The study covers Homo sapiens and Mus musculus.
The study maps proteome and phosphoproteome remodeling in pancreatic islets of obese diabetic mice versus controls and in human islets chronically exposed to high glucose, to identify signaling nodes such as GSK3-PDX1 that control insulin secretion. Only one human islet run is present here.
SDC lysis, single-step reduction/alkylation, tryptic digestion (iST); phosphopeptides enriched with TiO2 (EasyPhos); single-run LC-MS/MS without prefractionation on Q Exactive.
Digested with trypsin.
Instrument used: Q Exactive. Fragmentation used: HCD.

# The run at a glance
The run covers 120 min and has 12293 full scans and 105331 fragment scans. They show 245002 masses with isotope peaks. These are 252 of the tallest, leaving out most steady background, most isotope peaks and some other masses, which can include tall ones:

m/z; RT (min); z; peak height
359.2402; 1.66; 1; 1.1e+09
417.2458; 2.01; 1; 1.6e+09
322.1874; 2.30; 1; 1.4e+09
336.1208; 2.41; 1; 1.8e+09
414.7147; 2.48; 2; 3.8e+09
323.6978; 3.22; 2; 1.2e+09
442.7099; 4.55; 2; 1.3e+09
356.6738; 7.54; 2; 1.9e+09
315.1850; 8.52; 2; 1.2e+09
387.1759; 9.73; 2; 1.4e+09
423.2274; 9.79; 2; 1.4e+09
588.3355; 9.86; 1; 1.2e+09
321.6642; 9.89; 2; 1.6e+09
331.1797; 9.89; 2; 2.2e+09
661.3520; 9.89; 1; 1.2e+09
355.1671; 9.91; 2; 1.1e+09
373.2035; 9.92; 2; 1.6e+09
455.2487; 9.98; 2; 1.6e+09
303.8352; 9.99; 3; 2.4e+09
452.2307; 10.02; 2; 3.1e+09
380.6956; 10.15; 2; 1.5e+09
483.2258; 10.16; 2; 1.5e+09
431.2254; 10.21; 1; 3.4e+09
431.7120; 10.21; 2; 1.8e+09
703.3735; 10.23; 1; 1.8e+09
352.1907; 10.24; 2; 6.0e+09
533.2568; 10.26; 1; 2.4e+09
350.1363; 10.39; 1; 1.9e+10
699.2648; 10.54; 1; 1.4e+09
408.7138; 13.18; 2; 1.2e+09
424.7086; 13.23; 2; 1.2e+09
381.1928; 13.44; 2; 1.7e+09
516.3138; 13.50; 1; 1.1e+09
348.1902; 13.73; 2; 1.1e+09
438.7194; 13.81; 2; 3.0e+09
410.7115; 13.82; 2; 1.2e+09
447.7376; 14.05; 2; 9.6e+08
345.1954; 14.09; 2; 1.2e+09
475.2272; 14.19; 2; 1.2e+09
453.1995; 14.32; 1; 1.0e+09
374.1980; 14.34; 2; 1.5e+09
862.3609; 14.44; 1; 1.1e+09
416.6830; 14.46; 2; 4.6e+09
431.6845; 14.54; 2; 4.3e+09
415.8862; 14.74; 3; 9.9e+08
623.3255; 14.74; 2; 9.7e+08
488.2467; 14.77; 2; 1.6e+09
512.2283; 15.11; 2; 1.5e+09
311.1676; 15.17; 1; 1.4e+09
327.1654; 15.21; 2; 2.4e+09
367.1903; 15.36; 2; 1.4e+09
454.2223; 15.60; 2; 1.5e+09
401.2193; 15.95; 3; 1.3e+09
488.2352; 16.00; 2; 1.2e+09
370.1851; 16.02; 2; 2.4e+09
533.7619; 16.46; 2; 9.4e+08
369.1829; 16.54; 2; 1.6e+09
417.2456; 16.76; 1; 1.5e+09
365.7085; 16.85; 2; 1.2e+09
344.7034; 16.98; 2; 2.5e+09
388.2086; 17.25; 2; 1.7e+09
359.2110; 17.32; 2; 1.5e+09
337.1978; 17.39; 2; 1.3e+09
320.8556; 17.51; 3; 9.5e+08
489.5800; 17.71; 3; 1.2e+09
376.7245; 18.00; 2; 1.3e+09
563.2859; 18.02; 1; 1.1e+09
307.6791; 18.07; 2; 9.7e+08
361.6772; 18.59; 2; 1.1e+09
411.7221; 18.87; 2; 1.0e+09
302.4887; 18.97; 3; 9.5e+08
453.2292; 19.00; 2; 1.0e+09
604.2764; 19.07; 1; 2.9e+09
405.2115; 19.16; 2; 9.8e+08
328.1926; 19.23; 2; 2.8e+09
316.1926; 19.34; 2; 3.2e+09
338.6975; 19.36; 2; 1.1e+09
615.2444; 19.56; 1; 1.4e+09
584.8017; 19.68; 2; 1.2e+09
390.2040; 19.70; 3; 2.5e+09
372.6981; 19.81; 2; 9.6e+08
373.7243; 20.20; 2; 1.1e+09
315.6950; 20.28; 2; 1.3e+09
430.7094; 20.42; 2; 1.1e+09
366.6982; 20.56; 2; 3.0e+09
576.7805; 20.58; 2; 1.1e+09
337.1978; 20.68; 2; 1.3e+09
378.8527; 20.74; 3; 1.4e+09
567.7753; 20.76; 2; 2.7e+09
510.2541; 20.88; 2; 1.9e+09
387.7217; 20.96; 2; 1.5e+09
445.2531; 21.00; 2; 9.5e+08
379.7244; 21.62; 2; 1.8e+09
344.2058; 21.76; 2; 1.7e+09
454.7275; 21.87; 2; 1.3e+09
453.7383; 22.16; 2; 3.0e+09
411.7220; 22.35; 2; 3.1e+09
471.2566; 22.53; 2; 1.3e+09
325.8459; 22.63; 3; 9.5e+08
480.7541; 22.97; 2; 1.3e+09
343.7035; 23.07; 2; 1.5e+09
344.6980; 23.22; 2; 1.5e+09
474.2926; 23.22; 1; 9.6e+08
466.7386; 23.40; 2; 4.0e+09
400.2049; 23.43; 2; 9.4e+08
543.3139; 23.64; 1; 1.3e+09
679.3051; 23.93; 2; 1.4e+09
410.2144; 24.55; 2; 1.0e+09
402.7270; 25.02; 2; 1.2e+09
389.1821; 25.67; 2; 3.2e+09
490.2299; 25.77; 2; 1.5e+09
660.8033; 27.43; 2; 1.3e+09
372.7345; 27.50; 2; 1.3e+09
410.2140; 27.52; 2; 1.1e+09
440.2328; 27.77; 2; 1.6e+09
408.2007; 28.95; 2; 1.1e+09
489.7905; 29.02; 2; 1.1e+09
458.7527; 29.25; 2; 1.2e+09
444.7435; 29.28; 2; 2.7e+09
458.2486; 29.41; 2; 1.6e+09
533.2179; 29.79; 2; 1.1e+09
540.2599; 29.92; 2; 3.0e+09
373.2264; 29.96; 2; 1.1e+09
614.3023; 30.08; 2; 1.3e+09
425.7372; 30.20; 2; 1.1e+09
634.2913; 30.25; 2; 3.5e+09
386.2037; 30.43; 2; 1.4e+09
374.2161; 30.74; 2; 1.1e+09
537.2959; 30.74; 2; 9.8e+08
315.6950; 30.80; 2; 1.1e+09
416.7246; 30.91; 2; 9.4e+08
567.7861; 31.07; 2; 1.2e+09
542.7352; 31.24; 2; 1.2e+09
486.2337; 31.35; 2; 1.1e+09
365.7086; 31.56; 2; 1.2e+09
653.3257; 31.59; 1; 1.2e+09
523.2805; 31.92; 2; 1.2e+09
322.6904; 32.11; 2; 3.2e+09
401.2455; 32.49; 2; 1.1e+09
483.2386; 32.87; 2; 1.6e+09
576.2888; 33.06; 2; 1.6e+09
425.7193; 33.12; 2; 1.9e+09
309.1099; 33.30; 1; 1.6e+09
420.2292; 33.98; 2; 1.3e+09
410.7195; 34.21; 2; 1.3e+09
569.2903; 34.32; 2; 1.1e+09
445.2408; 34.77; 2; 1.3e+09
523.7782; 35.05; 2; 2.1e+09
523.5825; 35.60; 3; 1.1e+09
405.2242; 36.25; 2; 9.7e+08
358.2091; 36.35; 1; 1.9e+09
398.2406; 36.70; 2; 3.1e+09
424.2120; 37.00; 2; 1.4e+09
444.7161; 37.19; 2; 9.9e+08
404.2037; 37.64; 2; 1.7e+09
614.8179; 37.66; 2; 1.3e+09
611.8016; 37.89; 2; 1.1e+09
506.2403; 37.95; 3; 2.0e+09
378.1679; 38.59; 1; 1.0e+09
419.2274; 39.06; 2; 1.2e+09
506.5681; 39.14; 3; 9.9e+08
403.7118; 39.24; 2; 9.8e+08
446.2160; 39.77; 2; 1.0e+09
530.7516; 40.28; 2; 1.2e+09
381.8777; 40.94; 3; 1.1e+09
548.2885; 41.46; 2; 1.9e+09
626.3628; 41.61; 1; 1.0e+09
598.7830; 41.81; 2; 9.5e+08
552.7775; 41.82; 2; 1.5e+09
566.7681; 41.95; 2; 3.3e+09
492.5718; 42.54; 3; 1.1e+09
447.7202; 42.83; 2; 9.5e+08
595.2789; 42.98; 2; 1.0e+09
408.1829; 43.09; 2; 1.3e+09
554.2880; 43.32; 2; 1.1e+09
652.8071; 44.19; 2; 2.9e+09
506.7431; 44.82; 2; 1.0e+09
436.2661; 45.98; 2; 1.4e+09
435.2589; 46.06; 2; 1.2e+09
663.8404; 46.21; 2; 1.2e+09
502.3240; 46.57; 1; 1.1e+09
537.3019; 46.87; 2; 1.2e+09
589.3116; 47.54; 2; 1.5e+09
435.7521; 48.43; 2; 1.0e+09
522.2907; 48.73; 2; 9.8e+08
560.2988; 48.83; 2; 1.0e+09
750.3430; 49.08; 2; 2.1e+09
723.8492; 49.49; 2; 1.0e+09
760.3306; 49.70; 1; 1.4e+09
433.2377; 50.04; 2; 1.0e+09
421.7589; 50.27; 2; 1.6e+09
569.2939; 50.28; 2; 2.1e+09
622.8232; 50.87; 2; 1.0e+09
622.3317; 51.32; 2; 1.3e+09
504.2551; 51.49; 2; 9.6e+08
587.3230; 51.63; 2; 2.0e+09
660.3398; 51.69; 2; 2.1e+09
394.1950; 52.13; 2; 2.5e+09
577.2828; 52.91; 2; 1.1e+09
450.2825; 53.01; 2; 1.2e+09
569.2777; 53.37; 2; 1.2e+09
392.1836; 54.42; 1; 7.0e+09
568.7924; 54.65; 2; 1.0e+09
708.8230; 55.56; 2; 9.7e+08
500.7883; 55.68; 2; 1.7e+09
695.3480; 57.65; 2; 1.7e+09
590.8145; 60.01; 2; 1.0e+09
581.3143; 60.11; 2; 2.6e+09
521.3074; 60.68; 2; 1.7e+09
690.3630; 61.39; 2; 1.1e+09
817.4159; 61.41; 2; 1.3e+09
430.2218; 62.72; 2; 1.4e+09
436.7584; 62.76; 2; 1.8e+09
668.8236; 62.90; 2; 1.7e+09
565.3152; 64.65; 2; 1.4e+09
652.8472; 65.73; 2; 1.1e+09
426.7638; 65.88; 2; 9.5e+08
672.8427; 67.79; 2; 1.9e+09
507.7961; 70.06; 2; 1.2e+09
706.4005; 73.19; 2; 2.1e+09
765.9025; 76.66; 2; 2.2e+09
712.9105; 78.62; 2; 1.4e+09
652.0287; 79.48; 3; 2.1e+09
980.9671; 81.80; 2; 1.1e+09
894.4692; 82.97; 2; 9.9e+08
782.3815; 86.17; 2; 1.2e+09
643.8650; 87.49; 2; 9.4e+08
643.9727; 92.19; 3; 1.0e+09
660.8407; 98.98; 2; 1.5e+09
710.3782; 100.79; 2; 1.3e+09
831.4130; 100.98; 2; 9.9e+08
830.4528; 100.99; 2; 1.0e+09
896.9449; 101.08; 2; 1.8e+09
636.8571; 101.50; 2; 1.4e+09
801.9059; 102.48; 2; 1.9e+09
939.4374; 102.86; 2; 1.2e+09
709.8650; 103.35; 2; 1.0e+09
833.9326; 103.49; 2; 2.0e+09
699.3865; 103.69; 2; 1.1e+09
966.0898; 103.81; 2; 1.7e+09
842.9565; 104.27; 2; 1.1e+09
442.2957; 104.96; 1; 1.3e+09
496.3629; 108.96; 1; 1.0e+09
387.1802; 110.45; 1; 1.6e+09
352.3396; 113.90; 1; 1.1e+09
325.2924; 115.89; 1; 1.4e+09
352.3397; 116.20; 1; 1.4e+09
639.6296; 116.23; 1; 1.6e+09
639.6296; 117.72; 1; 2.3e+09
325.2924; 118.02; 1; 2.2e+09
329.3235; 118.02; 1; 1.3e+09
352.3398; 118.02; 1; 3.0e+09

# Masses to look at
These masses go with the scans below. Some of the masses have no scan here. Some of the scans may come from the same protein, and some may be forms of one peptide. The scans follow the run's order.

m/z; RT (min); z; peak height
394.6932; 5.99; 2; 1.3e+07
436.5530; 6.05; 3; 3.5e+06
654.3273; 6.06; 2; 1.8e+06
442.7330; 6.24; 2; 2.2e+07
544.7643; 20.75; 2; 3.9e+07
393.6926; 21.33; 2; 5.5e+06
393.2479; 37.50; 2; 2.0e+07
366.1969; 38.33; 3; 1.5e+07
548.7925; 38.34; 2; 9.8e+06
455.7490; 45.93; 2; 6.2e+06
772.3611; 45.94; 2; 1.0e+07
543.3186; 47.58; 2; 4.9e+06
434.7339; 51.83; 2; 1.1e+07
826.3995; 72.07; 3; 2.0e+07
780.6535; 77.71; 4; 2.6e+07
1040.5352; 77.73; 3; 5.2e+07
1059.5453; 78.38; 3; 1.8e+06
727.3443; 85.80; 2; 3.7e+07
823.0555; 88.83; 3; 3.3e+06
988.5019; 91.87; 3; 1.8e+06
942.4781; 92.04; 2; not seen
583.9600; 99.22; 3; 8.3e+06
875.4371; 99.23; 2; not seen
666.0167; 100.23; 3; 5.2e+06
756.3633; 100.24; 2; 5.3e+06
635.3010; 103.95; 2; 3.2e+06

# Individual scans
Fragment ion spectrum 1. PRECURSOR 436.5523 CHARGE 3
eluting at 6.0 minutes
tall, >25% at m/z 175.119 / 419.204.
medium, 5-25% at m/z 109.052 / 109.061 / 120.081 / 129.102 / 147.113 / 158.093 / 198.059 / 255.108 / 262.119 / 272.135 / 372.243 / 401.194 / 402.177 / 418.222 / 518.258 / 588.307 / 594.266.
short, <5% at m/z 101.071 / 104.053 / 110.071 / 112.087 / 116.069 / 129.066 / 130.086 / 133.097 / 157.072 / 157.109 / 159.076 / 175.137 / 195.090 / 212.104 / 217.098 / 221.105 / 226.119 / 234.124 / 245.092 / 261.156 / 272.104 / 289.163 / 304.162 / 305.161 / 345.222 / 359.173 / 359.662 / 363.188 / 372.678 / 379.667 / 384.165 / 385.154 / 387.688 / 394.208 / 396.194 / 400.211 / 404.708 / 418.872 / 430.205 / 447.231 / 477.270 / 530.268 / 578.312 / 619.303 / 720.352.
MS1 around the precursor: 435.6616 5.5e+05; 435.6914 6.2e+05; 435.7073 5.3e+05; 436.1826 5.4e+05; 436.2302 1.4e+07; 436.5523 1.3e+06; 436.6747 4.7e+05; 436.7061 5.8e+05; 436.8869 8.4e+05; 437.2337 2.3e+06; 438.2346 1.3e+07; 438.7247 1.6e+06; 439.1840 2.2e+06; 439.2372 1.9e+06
Ions assigned:
101.071 → Imm-Q
129.102 → y1-H2O
130.086 → y1-NH3
147.113 → y1
261.156 → y2
518.258 → y5
619.303 → y6
720.352 → y7
Candidate: KTETQTTGAENK
Chance of being right: 90%

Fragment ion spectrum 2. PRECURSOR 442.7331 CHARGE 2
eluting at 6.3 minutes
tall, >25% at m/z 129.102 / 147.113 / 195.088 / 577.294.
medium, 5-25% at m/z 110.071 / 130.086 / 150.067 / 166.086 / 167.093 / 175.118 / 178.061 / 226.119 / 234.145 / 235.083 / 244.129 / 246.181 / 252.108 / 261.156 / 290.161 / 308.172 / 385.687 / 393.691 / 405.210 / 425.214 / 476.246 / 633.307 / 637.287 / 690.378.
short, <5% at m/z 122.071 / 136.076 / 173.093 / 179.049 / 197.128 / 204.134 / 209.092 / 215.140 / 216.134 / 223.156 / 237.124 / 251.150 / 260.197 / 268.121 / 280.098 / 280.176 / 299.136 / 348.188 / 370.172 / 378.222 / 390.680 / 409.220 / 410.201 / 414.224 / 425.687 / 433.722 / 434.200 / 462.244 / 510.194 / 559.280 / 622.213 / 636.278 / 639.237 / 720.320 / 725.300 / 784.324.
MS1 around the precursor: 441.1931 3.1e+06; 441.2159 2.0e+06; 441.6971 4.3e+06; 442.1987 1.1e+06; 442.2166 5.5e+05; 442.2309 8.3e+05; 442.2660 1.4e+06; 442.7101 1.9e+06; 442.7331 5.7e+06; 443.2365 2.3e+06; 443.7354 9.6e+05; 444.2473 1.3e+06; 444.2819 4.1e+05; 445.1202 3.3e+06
Ions assigned:
110.071 → Imm-H
129.102 → y1-H2O
130.086 → y1-NH3
147.113 → y1
167.093 → a2
173.093 → TA internal
195.088 → b2
197.128 → IT-H2O internal
215.140 → IT internal
223.156 → HI-CO internal
244.129 → y2-NH3
251.150 → HI internal
261.156 → y2
280.176 → a3
290.161 → b3-H2O
308.172 → b3
348.188 → y3
405.210 → y4
409.220 → b4
414.224 → y8^2
462.244 → b5-H2O
476.246 → y5
559.280 → y6-H2O
577.294 → y6
690.378 → y7
Candidate: GHITAGSNK
Chance of being right: 99%

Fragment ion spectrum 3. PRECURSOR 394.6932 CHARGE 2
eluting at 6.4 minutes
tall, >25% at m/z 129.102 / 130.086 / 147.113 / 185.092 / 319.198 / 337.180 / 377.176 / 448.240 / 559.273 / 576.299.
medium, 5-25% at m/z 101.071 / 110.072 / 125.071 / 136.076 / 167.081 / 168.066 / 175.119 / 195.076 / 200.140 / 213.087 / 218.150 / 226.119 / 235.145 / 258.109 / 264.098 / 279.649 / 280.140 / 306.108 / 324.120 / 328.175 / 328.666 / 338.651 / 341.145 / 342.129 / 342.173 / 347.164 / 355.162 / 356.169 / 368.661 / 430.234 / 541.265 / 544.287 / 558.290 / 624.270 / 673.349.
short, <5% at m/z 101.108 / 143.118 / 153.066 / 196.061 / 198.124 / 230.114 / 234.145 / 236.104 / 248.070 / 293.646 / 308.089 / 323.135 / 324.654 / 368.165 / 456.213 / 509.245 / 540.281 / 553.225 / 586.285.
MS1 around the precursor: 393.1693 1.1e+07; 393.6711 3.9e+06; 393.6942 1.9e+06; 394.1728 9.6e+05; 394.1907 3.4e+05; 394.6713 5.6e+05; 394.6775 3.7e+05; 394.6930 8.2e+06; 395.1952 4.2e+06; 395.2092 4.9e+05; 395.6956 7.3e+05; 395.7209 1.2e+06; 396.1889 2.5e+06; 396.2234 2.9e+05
Ions assigned:
101.071 → Imm-Q
101.108 → Imm-K
129.102 → y1-H2O
130.086 → y1-NH3
147.113 → y1
185.092 → a2
195.076 → b2-H2O
198.124 → PQ-CO internal
200.140 → y2-H2O
213.087 → b2
218.150 → y2
226.119 → PQ internal
230.114 → QE-CO internal
258.109 → QE internal
279.649 → y5-H2O^2
280.140 → y5-NH3^2
319.198 → y3
323.135 → b3-H2O
324.120 → b3-NH3
328.175 → y6-H2O^2
328.666 → y6-NH3^2
337.180 → y6^2
341.145 → b3
355.162 → PQE internal
430.234 → y4-H2O
448.240 → y4
456.213 → PQET internal
553.225 → b5-H2O
558.290 → y5-H2O
559.273 → y5-NH3
576.299 → y5
673.349 → y6
Candidate: DPQETAK
Chance of being right: 99%

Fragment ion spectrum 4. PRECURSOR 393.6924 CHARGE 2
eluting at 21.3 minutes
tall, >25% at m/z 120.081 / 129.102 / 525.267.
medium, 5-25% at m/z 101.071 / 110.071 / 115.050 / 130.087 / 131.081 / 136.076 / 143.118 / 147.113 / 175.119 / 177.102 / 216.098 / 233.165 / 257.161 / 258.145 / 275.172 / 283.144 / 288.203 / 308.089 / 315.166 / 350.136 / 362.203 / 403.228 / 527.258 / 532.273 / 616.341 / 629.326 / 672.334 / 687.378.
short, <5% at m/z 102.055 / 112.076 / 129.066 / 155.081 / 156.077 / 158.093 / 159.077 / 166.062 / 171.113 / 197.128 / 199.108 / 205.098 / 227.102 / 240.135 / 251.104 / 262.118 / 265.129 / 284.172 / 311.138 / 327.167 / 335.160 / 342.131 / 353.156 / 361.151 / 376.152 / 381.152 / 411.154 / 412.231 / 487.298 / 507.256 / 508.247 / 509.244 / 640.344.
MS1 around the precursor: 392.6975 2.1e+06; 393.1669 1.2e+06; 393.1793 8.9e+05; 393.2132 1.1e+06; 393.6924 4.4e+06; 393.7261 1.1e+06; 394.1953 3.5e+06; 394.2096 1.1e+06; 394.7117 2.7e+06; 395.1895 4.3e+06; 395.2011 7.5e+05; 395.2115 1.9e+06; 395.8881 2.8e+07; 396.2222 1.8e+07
Ions assigned:
101.071 → Imm-Q
115.050 → b2
120.081 → Imm-F
129.102 → y1-H2O
130.087 → y1-NH3
136.076 → Imm-Y
147.113 → y1
177.102 → GF-CO internal
205.098 → GF internal
216.098 → SQ internal
251.104 → YS internal
257.161 → y2-H2O
258.145 → y2-NH3
262.118 → b3
275.172 → y2
283.144 → FY-CO internal
311.138 → FY internal
362.203 → y3
507.256 → y4-H2O
525.267 → y4
672.334 → y5
Candidate: GGFYSQK
Chance of being right: 98%

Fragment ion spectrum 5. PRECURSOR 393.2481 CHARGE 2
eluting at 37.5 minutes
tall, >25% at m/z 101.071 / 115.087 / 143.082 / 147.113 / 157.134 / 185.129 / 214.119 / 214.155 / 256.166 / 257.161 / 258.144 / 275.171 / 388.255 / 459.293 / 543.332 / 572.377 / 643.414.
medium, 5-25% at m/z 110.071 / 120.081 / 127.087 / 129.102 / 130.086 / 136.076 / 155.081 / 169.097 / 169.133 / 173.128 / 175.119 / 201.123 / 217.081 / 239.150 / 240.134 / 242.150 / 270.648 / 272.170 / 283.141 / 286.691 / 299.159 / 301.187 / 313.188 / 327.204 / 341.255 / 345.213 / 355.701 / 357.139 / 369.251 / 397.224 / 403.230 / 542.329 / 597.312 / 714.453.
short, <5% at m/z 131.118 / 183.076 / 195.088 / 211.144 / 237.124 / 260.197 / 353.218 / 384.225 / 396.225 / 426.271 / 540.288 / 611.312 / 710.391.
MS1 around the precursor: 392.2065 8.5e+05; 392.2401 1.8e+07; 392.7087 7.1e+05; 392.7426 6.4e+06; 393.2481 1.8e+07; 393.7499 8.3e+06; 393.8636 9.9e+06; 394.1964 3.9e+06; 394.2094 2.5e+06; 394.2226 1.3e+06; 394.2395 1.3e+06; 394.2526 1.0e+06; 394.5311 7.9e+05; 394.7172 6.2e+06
Ions assigned:
101.071 → Imm-Q
129.102 → y1-H2O
130.086 → y1-NH3
147.113 → y1
214.119 → b3
260.197 → y2
286.691 → y5^2
327.204 → b4
388.255 → y3
459.293 → y4
572.377 → y5
Candidate: GGVLAQIK
Chance of being right: 95%

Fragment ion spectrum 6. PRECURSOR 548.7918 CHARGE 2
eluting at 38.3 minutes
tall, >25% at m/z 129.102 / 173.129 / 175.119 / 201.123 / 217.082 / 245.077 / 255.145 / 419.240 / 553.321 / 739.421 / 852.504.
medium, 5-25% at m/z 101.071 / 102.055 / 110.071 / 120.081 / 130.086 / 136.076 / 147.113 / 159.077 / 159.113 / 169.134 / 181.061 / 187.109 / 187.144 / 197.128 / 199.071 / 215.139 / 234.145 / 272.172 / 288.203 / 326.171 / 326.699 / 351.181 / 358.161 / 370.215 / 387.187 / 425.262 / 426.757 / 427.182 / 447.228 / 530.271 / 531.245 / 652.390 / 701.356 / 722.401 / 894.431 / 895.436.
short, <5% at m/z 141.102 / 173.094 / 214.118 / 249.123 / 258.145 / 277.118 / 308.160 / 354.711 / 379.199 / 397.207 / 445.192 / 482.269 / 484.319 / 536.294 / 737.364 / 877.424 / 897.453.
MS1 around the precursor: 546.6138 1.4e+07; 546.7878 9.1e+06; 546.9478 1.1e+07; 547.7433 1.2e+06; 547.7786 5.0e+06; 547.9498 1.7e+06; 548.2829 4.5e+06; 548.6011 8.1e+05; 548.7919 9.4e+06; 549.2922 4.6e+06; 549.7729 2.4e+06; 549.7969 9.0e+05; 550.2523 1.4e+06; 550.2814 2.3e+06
Ions assigned:
101.071 → Imm-Q
102.055 → Imm-E
110.071 → Imm-H
159.113 → SV-CO internal
173.129 → IS-CO internal
175.119 → y1
187.109 → SV internal
201.123 → IS internal
217.082 → a2
245.077 → b2
288.203 → y2
326.699 → y5^2
358.161 → b3
370.215 → y6^2
425.262 → y3
426.757 → y7^2
427.182 → b4-H2O
445.192 → b4
482.269 → y8-H2O^2
536.294 → y4-NH3
553.321 → y4
652.390 → y5
722.401 → y6-NH3
739.421 → y6
852.504 → y7
Candidate: DEISVQHIR
Chance of being right: 99%

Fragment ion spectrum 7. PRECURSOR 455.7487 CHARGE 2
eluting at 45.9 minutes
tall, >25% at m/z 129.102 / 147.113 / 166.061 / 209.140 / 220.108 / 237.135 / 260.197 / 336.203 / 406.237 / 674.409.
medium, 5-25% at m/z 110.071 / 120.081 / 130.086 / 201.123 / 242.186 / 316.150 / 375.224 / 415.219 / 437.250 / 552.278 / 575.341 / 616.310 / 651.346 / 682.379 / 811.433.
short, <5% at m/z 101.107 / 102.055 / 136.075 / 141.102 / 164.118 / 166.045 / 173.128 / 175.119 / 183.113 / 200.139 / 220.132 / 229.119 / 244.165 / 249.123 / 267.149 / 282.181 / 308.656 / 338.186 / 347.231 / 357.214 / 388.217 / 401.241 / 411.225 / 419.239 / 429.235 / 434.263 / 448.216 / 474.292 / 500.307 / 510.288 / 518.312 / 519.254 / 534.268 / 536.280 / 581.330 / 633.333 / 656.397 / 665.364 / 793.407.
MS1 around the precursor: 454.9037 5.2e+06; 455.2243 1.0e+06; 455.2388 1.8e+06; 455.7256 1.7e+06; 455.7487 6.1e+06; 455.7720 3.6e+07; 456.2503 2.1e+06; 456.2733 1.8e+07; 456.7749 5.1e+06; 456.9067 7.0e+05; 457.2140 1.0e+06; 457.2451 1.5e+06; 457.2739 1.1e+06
Ions assigned:
101.107 → Imm-K
102.055 → Imm-E
120.081 → Imm-F
129.102 → y1-H2O
130.086 → y1-NH3
147.113 → y1
201.123 → a2
229.119 → b2
242.186 → y2-H2O
260.197 → y2
347.231 → y3
434.263 → y4
581.330 → y5
682.379 → y6
793.407 → y7-H2O
Candidate: VETFSSLK
Chance of being right: 99%
Probable second peptide in the scan: VHVTVDLK, charge 2, m/z 455.77; its peaks: b2 237.135, b3 336.203, y3 375.224, b4 437.250, y4 474.292, y5 575.341, b6 651.346, y6 674.409

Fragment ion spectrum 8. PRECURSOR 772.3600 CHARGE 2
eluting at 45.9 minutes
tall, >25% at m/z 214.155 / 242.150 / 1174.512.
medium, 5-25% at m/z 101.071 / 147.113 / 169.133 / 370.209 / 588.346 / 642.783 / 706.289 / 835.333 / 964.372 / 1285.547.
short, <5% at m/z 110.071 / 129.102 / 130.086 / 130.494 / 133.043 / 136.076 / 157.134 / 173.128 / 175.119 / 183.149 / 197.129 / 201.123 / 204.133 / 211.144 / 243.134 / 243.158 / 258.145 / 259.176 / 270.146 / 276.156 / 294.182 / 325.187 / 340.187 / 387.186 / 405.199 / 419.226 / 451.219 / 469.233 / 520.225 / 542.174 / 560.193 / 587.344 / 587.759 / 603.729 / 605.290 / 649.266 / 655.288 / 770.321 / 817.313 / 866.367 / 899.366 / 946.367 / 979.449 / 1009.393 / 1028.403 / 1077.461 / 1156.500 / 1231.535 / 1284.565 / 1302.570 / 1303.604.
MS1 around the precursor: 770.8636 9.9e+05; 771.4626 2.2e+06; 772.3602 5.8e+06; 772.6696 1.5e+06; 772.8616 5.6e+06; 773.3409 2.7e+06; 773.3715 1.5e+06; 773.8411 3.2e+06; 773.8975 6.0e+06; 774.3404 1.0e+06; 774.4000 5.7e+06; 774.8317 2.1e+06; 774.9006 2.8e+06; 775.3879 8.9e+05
Ions assigned:
101.071 → a1
129.102 → y1-H2O
130.086 → y1-NH3
147.113 → y1
183.149 → PL-CO internal
211.144 → PL internal
214.155 → a2
242.150 → b2
243.134 → LE internal
258.145 → y2-H2O
276.156 → y2
340.187 → PLE internal
370.209 → b3
387.186 → y3-H2O
405.199 → y3
469.233 → PLEE internal
520.225 → y4
587.759 → y10^2
642.783 → y11-H2O^2
649.266 → y5
706.289 → y6
835.333 → y7
946.367 → y8-H2O
964.372 → y8
1077.461 → y9
1156.500 → y10-H2O
1174.512 → y10
1284.565 → y11-H2O
1285.547 → y11-NH3
1302.570 → y11
Candidate: [Carbamidomethyl]-ALQPLEEGEDEEK
Chance of being right: 70%

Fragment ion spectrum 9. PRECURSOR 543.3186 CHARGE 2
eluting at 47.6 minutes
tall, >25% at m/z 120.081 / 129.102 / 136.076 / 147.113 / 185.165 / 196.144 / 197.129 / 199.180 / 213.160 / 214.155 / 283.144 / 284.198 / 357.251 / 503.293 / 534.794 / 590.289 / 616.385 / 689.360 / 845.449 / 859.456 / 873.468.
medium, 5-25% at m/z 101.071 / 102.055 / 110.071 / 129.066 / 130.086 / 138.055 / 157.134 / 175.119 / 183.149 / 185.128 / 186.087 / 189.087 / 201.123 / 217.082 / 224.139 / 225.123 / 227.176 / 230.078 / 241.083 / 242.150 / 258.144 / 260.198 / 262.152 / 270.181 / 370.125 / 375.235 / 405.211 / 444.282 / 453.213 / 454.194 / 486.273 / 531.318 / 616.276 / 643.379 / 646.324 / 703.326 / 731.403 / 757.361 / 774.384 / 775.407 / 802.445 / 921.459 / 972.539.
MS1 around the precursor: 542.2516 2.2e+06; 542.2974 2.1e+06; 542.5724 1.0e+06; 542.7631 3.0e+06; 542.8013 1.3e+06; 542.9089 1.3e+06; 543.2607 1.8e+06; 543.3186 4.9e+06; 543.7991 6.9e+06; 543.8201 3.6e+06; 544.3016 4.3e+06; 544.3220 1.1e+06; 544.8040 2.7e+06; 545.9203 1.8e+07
Ions assigned:
101.071 → Imm-Q
129.102 → y1-H2O
130.086 → y1-NH3
147.113 → y1
185.165 → a2
213.160 → b2
270.181 → LVG internal
284.198 → b3
405.211 → y5
590.289 → y7
689.360 → y8
802.445 → y9
873.468 → y10
972.539 → y11
Candidate: IVALVGQSGGGK
Chance of being right: 99%

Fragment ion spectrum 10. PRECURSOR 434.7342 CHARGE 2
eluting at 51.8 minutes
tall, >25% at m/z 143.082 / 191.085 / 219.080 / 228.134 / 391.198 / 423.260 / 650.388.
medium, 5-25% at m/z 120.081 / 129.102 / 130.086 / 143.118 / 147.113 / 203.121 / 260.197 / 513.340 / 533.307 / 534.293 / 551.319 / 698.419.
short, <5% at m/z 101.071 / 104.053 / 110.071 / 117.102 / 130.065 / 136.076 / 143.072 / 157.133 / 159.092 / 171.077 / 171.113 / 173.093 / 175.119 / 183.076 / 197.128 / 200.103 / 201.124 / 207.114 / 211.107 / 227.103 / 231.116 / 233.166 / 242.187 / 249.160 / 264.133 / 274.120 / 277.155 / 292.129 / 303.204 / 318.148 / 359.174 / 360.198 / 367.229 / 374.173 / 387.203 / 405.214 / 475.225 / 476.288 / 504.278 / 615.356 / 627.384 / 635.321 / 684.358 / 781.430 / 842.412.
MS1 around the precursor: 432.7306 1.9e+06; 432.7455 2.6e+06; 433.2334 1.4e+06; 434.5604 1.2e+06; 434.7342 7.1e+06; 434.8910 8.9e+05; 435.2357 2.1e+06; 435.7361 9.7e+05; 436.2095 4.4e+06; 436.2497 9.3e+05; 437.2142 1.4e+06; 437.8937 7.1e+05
Ions assigned:
101.071 → Imm-Q
104.053 → Imm-M
129.102 → y1-H2O
130.086 → y1-NH3
136.076 → Imm-Y
147.113 → y1
191.085 → a2
203.121 → MV-CO internal
219.080 → b2
228.134 → VQ internal
231.116 → MV internal
242.187 → y2-H2O
249.160 → YL-CO internal
260.197 → y2
264.133 → QY-CO internal
277.155 → YL internal
292.129 → QY internal
318.148 → b3
359.174 → MVQ internal
391.198 → VQY internal
405.214 → QYL internal
423.260 → y3
504.278 → VQYL internal
533.307 → y4-H2O
534.293 → y4-NH3
551.319 → y4
650.388 → y5
781.430 → y6
Candidate: SMVQYLK
Chance of being right: 99%

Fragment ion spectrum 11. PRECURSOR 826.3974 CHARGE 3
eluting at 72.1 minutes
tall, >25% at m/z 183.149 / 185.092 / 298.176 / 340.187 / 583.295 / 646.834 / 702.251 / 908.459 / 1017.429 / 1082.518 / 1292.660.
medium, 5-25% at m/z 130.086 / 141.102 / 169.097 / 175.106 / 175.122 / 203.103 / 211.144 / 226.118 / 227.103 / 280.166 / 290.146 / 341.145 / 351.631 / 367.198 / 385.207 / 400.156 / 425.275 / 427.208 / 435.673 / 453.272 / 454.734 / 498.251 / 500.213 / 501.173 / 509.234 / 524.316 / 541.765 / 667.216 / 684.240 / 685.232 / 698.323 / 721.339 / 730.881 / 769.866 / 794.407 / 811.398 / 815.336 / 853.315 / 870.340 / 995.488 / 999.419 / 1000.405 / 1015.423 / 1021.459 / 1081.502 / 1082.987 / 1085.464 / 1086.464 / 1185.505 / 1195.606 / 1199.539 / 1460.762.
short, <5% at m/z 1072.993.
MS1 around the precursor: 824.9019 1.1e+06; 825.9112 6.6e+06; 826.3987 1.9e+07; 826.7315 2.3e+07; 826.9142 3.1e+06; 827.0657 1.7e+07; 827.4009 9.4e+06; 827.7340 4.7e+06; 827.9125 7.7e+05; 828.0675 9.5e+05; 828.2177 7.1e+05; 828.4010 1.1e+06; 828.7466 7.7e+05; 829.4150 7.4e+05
Ions assigned:
141.102 → PA-CO internal
169.097 → PA internal
175.106 → a2
175.122 → y1
183.149 → LP-CO internal
185.092 → b2-H2O
203.103 → b2
211.144 → LP internal
226.118 → PQ internal
290.146 → y2
298.176 → b3-H2O
341.145 → PQD internal
385.207 → PLSS internal
427.208 → y3
454.734 → y8^2
498.251 → y9^2
501.173 → PQDC[Carbamidomethyl] internal
541.765 → y10^2
583.295 → y5
646.834 → y12^2
698.323 → y6
702.251 → PQDC[Carbamidomethyl]SN internal
721.339 → y20^3
730.881 → y14^2
811.398 → y7
908.459 → y8
995.488 → y9
999.419 → b9-H2O
1000.405 → b9-NH3
1017.429 → b9
1072.993 → y20-NH3^2
1081.502 → y20^2
1082.518 → y10
1195.606 → y11
1292.660 → y12
1460.762 → y14
Candidate: TTLPQDC[Carbamidomethyl]SNPAPLSSPLN[Deamidated]GVHDR
Chance of being right: 99%

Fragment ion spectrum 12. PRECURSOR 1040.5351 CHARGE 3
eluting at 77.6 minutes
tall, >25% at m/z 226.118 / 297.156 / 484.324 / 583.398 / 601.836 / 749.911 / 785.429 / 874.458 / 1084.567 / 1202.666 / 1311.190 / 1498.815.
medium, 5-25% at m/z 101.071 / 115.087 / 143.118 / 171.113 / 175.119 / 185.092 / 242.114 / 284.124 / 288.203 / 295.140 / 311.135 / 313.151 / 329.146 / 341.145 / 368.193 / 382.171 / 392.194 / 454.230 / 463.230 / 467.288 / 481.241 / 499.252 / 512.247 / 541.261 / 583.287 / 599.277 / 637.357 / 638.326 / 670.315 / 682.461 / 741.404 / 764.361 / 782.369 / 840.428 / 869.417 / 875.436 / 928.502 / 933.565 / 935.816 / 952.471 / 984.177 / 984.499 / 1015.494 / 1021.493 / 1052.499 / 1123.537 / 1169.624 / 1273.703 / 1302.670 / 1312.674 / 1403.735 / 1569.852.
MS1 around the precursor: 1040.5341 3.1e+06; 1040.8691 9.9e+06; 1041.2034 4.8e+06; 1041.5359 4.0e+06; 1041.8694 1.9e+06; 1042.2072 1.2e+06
Ions assigned:
101.071 → Imm-Q
143.118 → a2
171.113 → b2
175.119 → y1
185.092 → PS internal
226.118 → PQ internal
242.114 → SGP internal
284.124 → PGE internal
288.203 → y2
295.140 → SPQ-H2O internal
297.156 → b4-H2O
313.151 → SPQ internal
329.146 → SGPS internal
341.145 → PGEG internal
368.193 → AQAP internal
454.230 → PGEGI internal
467.288 → y8^2
481.241 → b6-H2O
484.324 → y4
499.252 → b6
512.247 → PQSAQ internal
541.261 → PGEGIS internal
583.287 → PQSAQA internal
583.398 → y5
601.836 → y11^2
637.357 → y12^2
682.461 → y6
741.404 → y14-NH3^2
749.911 → y14^2
764.361 → b9-H2O
782.369 → b9
785.429 → y15^2
928.502 → y18^2
933.565 → y8
952.471 → b11
1021.493 → b12-H2O
1084.567 → y21^2
1169.624 → y23^2
1202.666 → y11
1273.703 → y12
1302.670 → y26-NH3^2
1498.815 → y14
1569.852 → y15
Candidate: VASGPSPGEGISPQSAQAPQAPGDNHVVPVLR
Chance of being right: 90%

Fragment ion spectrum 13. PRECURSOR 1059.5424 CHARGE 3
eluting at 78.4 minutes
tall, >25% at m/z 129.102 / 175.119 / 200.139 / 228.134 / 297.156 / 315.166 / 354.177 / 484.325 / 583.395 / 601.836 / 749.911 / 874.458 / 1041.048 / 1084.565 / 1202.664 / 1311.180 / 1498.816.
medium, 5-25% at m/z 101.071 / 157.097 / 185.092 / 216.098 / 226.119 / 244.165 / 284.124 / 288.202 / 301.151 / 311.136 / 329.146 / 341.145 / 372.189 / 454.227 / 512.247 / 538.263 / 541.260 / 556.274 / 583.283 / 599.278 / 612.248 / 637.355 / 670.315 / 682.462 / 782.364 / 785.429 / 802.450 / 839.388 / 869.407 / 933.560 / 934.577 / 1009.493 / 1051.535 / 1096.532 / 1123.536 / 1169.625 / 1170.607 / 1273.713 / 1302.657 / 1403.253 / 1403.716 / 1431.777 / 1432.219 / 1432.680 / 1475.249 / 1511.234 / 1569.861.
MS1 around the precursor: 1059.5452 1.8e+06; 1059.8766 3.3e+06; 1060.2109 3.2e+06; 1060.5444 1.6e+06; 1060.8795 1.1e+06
Relative to scan 12, the neutral mass is about 57.02 Da heavier. The peaks in common include that scan's y12, y12^2, y14, y14^2, y15, y15^2, y21^2 and y23^2. Shifted by that mass: scan 12's b2 to 228.134, b6 to 556.274, b9 to 839.388, b11 to 1009.493.
Ions assigned:
101.071 → Imm-Q
129.102 → a1
157.097 → b1
175.119 → y1
185.092 → PS internal
200.139 → a2
216.098 → QS internal
226.119 → PQ internal
228.134 → b2
284.124 → PGE internal
288.202 → y2
297.156 → b3-H2O
315.166 → b3
329.146 → SGPS internal
341.145 → PGEG internal
354.177 → b4-H2O
372.189 → b4
454.227 → PGEGI internal
484.325 → y4
512.247 → PQSAQ internal
538.263 → b6-H2O
541.260 → PGEGIS internal
556.274 → b6
583.283 → PQSAQA internal
583.395 → y5
601.836 → y11^2
637.355 → y12^2
682.462 → y6
749.911 → y14^2
785.429 → y15^2
839.388 → b9
933.560 → y8
1009.493 → b11
1041.048 → y20^2
1084.565 → y21^2
1096.532 → b12
1169.625 → y23^2
1202.664 → y11
1273.713 → y12
1302.657 → y26-NH3^2
1311.180 → y26^2
1475.249 → y30^2
1498.816 → y14
1569.861 → y15
Candidate: [Carbamidomethyl]-VASGPSPGEGISPQSAQAPQAPGDNHVVPVLR
Chance of being right: 90%

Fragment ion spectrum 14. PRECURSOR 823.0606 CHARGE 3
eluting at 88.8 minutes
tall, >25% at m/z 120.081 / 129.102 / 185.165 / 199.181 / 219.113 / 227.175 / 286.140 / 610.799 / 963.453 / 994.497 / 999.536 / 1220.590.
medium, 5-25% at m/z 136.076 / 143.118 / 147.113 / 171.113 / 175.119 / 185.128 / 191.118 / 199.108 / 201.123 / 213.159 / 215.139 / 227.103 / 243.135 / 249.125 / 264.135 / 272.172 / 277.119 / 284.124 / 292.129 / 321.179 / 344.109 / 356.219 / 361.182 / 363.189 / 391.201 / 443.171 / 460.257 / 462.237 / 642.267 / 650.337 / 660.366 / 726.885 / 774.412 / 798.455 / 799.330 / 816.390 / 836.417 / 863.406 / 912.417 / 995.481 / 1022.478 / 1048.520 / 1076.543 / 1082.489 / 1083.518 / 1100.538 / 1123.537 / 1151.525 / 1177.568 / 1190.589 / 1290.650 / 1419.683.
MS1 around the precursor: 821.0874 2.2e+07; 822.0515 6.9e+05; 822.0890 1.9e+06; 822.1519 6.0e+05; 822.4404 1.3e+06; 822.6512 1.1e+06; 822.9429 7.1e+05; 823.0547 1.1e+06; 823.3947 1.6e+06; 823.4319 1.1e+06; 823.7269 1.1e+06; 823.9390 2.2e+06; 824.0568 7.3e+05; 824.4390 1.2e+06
Ions assigned:
120.081 → Imm-F
136.076 → Imm-Y
175.119 → y1
284.124 → PEG internal
286.140 → VGE internal
361.182 → y3
460.257 → y4
610.799 → y11^2
660.366 → y6
774.412 → y7
799.330 → b7
912.417 → b8
994.497 → y9
1082.489 → b20^2
1123.537 → y10
1220.590 → y11
Candidate: EANAHEFITSFPEGYNTVVGER
Chance of being right: 99%

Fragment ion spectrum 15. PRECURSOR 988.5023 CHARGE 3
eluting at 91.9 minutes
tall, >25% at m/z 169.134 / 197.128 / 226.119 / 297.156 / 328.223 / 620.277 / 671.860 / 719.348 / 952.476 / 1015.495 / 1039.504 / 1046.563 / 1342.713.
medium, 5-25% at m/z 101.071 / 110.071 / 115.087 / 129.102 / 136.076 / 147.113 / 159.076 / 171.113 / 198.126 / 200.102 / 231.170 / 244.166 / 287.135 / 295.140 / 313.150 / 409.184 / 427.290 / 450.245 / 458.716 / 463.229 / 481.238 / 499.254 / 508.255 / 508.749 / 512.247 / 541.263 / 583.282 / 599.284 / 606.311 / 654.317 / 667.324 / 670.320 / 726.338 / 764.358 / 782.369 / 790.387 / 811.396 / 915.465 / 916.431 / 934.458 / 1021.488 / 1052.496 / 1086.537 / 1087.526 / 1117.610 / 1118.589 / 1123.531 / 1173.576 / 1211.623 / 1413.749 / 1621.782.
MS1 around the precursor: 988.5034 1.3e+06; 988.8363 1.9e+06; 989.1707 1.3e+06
Compared with scan 12, the neutral mass is about 156.10 Da lighter. Shared peaks include scan 12's b2, b6, b9 and b11. Shifted by that mass: that scan's y4 to 328.223 (y3 here), y5 to 427.290 (y4 here), y11 to 1046.563 (y10 here), y12 to 1117.610 (y11 here), y14 to 1342.713 (y13 here).
Ions assigned:
101.071 → Imm-Q
110.071 → Imm-H
159.076 → AS internal
169.134 → VP-CO internal
171.113 → b2
197.128 → VP internal
200.102 → AQ internal
226.119 → PQ internal
231.170 → y2
287.135 → QSA internal
295.140 → SPQ-H2O internal
297.156 → b4-H2O
313.150 → SPQ internal
328.223 → y3
427.290 → y4
450.245 → NHVV internal
481.238 → b6-H2O
499.254 → b6
512.247 → PQSAQ internal
541.263 → PGEGIS internal
583.282 → PQSAQA internal
620.277 → PGDNHV internal
671.860 → y13^2
764.358 → b9-H2O
782.369 → b9
934.458 → b11-H2O
952.476 → b11
1021.488 → b12-H2O
1039.504 → b12
1046.563 → y10
1117.610 → y11
1342.713 → y13
1413.749 → y14
1621.782 → b18
Candidate: VASGPSPGEGISPQSAQAPQAPGDNHVVPVL
Chance of being right: 90%

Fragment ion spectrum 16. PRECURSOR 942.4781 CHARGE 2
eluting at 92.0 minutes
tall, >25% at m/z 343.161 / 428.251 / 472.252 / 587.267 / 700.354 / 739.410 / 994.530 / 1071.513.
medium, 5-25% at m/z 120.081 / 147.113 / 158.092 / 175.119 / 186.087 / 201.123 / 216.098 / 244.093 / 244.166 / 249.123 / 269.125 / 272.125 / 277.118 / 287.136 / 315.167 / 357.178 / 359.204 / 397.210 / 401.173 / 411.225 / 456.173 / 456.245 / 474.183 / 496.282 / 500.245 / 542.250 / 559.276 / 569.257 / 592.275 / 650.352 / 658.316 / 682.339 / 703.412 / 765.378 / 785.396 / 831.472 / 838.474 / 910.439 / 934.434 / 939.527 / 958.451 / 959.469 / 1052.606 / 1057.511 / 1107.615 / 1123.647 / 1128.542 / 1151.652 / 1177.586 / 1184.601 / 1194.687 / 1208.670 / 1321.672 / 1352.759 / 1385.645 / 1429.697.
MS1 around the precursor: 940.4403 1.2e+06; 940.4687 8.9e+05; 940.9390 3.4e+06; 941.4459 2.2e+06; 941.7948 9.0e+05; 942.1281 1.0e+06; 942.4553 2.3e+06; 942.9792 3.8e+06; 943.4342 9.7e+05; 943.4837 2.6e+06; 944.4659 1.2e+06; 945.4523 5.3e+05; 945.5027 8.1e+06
Ions assigned:
147.113 → y1
357.178 → DAVA internal
456.173 → b5-H2O
474.183 → b5
559.276 → a6
569.257 → b6-H2O
587.267 → b6
592.275 → y5
682.339 → b7-H2O
700.354 → b7
1071.513 → y10
1184.601 → y11
Candidate: SGEEALIIPPDAVAVDC[Carbamidomethyl]K
Chance of being right: 90%

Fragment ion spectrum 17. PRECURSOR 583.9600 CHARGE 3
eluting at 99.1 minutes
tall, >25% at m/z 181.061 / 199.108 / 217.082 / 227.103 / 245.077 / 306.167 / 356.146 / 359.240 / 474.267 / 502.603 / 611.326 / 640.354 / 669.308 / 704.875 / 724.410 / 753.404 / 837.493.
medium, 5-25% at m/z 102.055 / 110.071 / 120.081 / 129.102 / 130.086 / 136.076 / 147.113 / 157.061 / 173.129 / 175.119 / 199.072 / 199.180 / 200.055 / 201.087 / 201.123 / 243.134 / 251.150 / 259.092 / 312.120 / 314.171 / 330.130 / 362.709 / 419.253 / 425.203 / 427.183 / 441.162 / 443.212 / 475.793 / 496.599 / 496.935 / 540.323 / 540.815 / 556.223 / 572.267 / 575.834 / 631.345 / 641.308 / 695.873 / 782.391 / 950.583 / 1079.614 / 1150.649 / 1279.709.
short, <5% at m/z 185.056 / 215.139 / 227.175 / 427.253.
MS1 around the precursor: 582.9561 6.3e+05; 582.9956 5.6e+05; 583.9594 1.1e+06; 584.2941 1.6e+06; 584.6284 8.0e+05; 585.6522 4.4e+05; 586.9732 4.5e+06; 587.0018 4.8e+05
Ions assigned:
102.055 → Imm-E
110.071 → Imm-H
175.119 → y1
199.108 → EP-CO internal
199.180 → LI-CO internal
201.087 → EA internal
215.139 → EL-CO internal
217.082 → a2
227.103 → EP internal
227.175 → LI internal
243.134 → EL internal
245.077 → b2
251.150 → LH internal
259.092 → EE internal
306.167 → y5^2
312.120 → EEA-H2O internal
314.171 → AEL internal
330.130 → EEA internal
356.146 → EPE internal
359.240 → y3
362.709 → y6^2
419.253 → y7^2
427.183 → PEEA internal
427.253 → AELI internal
443.212 → EAEL internal
474.267 → y4
475.793 → y8^2
502.603 → y13^3
556.223 → PEEAE internal
575.834 → y10^2
611.326 → y5
631.345 → y11-H2O^2
640.354 → y11^2
669.308 → PEEAEL internal
695.873 → y12-H2O^2
704.875 → y12^2
724.410 → y6
753.404 → y13^2
837.493 → y7
950.583 → y8
1079.614 → y9
1150.649 → y10
1279.709 → y11
Candidate: DEPEEAELILHDALR
Chance of being right: 99%

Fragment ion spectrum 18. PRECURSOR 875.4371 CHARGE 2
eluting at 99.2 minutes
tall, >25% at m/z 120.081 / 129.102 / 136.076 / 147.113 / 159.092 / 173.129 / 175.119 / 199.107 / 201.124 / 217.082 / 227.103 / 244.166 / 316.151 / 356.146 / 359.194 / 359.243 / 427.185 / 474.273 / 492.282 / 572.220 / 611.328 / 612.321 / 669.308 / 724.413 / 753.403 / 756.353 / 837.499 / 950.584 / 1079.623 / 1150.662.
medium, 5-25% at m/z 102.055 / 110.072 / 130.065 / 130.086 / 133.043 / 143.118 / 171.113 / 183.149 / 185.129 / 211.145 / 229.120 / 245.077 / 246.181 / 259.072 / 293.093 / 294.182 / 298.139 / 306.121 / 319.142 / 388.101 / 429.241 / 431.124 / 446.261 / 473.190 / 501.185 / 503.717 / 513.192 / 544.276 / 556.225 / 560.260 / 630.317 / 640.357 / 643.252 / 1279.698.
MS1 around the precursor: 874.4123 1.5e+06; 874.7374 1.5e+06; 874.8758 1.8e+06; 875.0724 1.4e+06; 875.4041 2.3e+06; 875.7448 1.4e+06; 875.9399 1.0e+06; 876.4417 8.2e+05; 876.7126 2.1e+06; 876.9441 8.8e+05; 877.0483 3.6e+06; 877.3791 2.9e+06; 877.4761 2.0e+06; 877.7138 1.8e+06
The same neutral mass as scan 17, at another charge and at about the same time. The peaks in common include scan 17's y6, y7, y8, y9, y10, y11, y11^2 and y13^2.
Ions assigned:
102.055 → Imm-E
110.072 → Imm-H
175.119 → y1
217.082 → a2
245.077 → b2
356.146 → EPE internal
359.243 → y3
427.185 → PEEA internal
474.273 → y4
556.225 → PEEAE internal
611.328 → y5
640.357 → y11^2
669.308 → PEEAEL internal
724.413 → y6
753.403 → y13^2
837.499 → y7
950.584 → y8
1079.623 → y9
1150.662 → y10
1279.698 → y11
Candidate: DEPEEAELILHDALR
Chance of being right: 99%

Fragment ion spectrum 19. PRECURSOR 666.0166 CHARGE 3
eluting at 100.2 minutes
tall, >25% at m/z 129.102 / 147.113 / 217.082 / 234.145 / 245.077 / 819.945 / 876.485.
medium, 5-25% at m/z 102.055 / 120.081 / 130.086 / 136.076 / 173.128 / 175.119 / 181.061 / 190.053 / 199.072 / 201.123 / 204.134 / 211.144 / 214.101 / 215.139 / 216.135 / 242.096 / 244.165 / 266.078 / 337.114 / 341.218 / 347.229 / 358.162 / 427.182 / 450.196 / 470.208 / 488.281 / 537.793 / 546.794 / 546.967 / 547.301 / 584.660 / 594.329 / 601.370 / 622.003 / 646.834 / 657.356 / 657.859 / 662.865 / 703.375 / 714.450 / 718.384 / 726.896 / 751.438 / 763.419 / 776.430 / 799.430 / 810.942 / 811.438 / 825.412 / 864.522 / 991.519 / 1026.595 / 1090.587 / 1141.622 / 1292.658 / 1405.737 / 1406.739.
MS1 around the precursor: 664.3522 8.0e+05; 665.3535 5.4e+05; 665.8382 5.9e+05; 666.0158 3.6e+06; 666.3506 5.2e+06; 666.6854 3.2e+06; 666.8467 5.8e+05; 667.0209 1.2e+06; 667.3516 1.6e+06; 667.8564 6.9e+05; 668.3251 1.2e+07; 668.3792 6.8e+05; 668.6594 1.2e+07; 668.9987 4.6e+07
Relative to scan 6, the neutral mass is about 899.46 Da heavier. Recurring here: that scan's b2 and b3. Moved by the same mass, divided by the ion's charge: scan 6's y5^2 to 776.430 (y13^2 here), y6^2 to 819.945 (y14^2 here), y7^2 to 876.485 (y15^2 here).
Ions assigned:
102.055 → Imm-E
129.102 → y1-H2O
130.086 → y1-NH3
147.113 → y1
173.128 → IS-CO internal
201.123 → IS internal
216.135 → y2-H2O
217.082 → a2
234.145 → y2
245.077 → b2
347.229 → y3
358.162 → b3
427.182 → b4-H2O
537.793 → y9^2
546.967 → y14^3
547.301 → y14^3 13C
584.660 → y15^3
594.329 → y10^2
662.865 → y11^2
718.384 → y12-NH3^2
726.896 → y12^2
776.430 → y13^2
810.942 → y14-H2O^2
811.438 → y14-NH3^2
819.945 → y14^2
825.412 → b14^2
876.485 → y15^2
Candidate: DEISVQHIREELAELSK
Chance of being right: 99%

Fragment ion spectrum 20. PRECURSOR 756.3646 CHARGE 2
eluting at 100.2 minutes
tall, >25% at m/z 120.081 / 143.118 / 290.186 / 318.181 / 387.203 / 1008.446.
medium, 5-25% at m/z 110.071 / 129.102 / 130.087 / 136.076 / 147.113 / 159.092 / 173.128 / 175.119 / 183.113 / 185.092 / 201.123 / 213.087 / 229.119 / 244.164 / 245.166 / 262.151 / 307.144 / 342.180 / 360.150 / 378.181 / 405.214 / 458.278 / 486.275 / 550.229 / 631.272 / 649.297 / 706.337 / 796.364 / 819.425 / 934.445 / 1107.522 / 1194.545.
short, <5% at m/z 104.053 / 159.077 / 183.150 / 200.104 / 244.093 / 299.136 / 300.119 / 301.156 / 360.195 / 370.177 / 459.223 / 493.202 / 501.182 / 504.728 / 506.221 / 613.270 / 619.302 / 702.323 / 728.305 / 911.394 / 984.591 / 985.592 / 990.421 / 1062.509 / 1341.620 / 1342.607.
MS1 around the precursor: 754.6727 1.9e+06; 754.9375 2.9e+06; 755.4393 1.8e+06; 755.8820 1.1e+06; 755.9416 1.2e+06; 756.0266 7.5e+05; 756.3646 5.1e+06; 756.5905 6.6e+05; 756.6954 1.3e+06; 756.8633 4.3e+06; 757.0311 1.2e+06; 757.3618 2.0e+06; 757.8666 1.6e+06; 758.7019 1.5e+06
Ions assigned:
120.081 → Imm-F
129.102 → y1-H2O
130.087 → y1-NH3
143.118 → a1
147.113 → y1
185.092 → PD-CO internal
213.087 → PD internal
244.093 → GDA internal
290.186 → a2
307.144 → y2
318.181 → b2
378.181 → y3
387.203 → b3-H2O
405.214 → b3
459.223 → VPDF internal
486.275 → b4-H2O
504.728 → y9^2
550.229 → y5
631.272 → PDFVGD internal
649.297 → y6
796.364 → y7
911.394 → y8
1008.446 → y9
1107.522 → y10
1194.545 → y11
1341.620 → y12
Candidate: [Carbamidomethyl]-LFSVPDFVGDAC[Carbamidomethyl]K
Chance of being right: 85%

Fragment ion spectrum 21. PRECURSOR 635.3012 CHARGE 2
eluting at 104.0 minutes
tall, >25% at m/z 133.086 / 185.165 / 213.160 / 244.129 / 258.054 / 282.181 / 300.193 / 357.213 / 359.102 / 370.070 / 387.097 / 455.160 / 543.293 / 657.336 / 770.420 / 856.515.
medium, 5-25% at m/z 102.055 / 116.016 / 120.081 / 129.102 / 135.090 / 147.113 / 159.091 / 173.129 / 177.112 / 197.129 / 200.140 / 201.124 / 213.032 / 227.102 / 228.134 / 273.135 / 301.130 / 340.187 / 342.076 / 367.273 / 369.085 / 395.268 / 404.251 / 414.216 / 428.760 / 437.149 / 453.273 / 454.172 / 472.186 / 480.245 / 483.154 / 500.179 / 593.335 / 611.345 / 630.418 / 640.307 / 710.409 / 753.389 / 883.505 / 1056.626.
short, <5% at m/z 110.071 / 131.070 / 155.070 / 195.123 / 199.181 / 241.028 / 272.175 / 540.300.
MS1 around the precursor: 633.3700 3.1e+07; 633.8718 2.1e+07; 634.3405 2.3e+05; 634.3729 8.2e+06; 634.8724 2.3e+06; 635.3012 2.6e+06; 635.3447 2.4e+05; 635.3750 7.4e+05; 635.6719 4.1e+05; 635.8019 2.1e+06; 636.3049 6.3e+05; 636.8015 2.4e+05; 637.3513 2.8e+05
Ions assigned: no assignments
Candidate: unassigned
A peptide near this m/z would explain some peaks: LVSIPELLSAVK, charge 2, m/z 634.90; its peaks: y1 147.113, b2 213.160, b3 300.193, y4 404.251, y6 630.418, y8 856.515, y10 1056.626

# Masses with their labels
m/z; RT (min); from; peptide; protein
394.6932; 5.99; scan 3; DPQETAK; MVP
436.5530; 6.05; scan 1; KTETQTTGAENK; SLC4A1AP
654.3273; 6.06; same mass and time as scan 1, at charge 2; KTETQTTGAENK; SLC4A1AP
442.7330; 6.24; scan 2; GHITAGSNK; PTGR2
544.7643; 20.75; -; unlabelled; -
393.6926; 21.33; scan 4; GGFYSQK; SMPDL3A
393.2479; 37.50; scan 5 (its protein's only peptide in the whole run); GGVLAQIK; CLEC18A (or a close relative) (rests on one peptide)
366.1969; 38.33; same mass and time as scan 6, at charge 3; DEISVQHIR; TTC19
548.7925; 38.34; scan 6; DEISVQHIR; TTC19
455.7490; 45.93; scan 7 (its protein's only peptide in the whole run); VETFSSLK; ZC3HC1 (rests on one peptide)
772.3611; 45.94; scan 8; [Carbamidomethyl]-ALQPLEEGEDEEK (uncertain); MVP, if the peptide is right
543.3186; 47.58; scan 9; IVALVGQSGGGK; ABCB8
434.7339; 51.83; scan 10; SMVQYLK; IAH1
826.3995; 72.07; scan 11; TTLPQDC[Carbamidomethyl]SNPAPLSSPLN[Deamidated]GVHDR; GLB1
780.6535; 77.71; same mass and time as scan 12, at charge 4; VASGPSPGEGISPQSAQAPQAPGDNHVVPVLR; MVP
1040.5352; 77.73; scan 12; VASGPSPGEGISPQSAQAPQAPGDNHVVPVLR; MVP
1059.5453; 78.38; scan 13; [Carbamidomethyl]-VASGPSPGEGISPQSAQAPQAPGDNHVVPVLR; MVP
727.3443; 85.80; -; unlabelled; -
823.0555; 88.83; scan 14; EANAHEFITSFPEGYNTVVGER; ABCB8
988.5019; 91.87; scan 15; VASGPSPGEGISPQSAQAPQAPGDNHVVPVL; MVP
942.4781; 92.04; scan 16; SGEEALIIPPDAVAVDC[Carbamidomethyl]K; ITM2B
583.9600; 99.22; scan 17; DEPEEAELILHDALR; TTC19
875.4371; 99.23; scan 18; DEPEEAELILHDALR; TTC19
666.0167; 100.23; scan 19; DEISVQHIREELAELSK; TTC19
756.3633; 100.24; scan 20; [Carbamidomethyl]-LFSVPDFVGDAC[Carbamidomethyl]K; MVP
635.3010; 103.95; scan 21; unlabelled; -

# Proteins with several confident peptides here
- Scans 3, 12, 13, 15 and 20: 4 peptides of Major vault protein (MVP, Q14764). These scans cover residues 554-573 and 862-893 of its 893 residues. Scan 8 may belong here too.
- Scans 6, 17, 18 and 19: 3 peptides of Tetratricopeptide repeat protein 19, mitochondrial (TTC19, Q6DKK2). These scans cover residues 110-124 and 353-369 of its 380 residues.
- Scans 9 and 14: 2 peptides of Mitochondrial potassium channel ATP-binding subunit (ABCB8, Q9NUT2). These scans cover residues 502-513 and 587-608 of its 735 residues.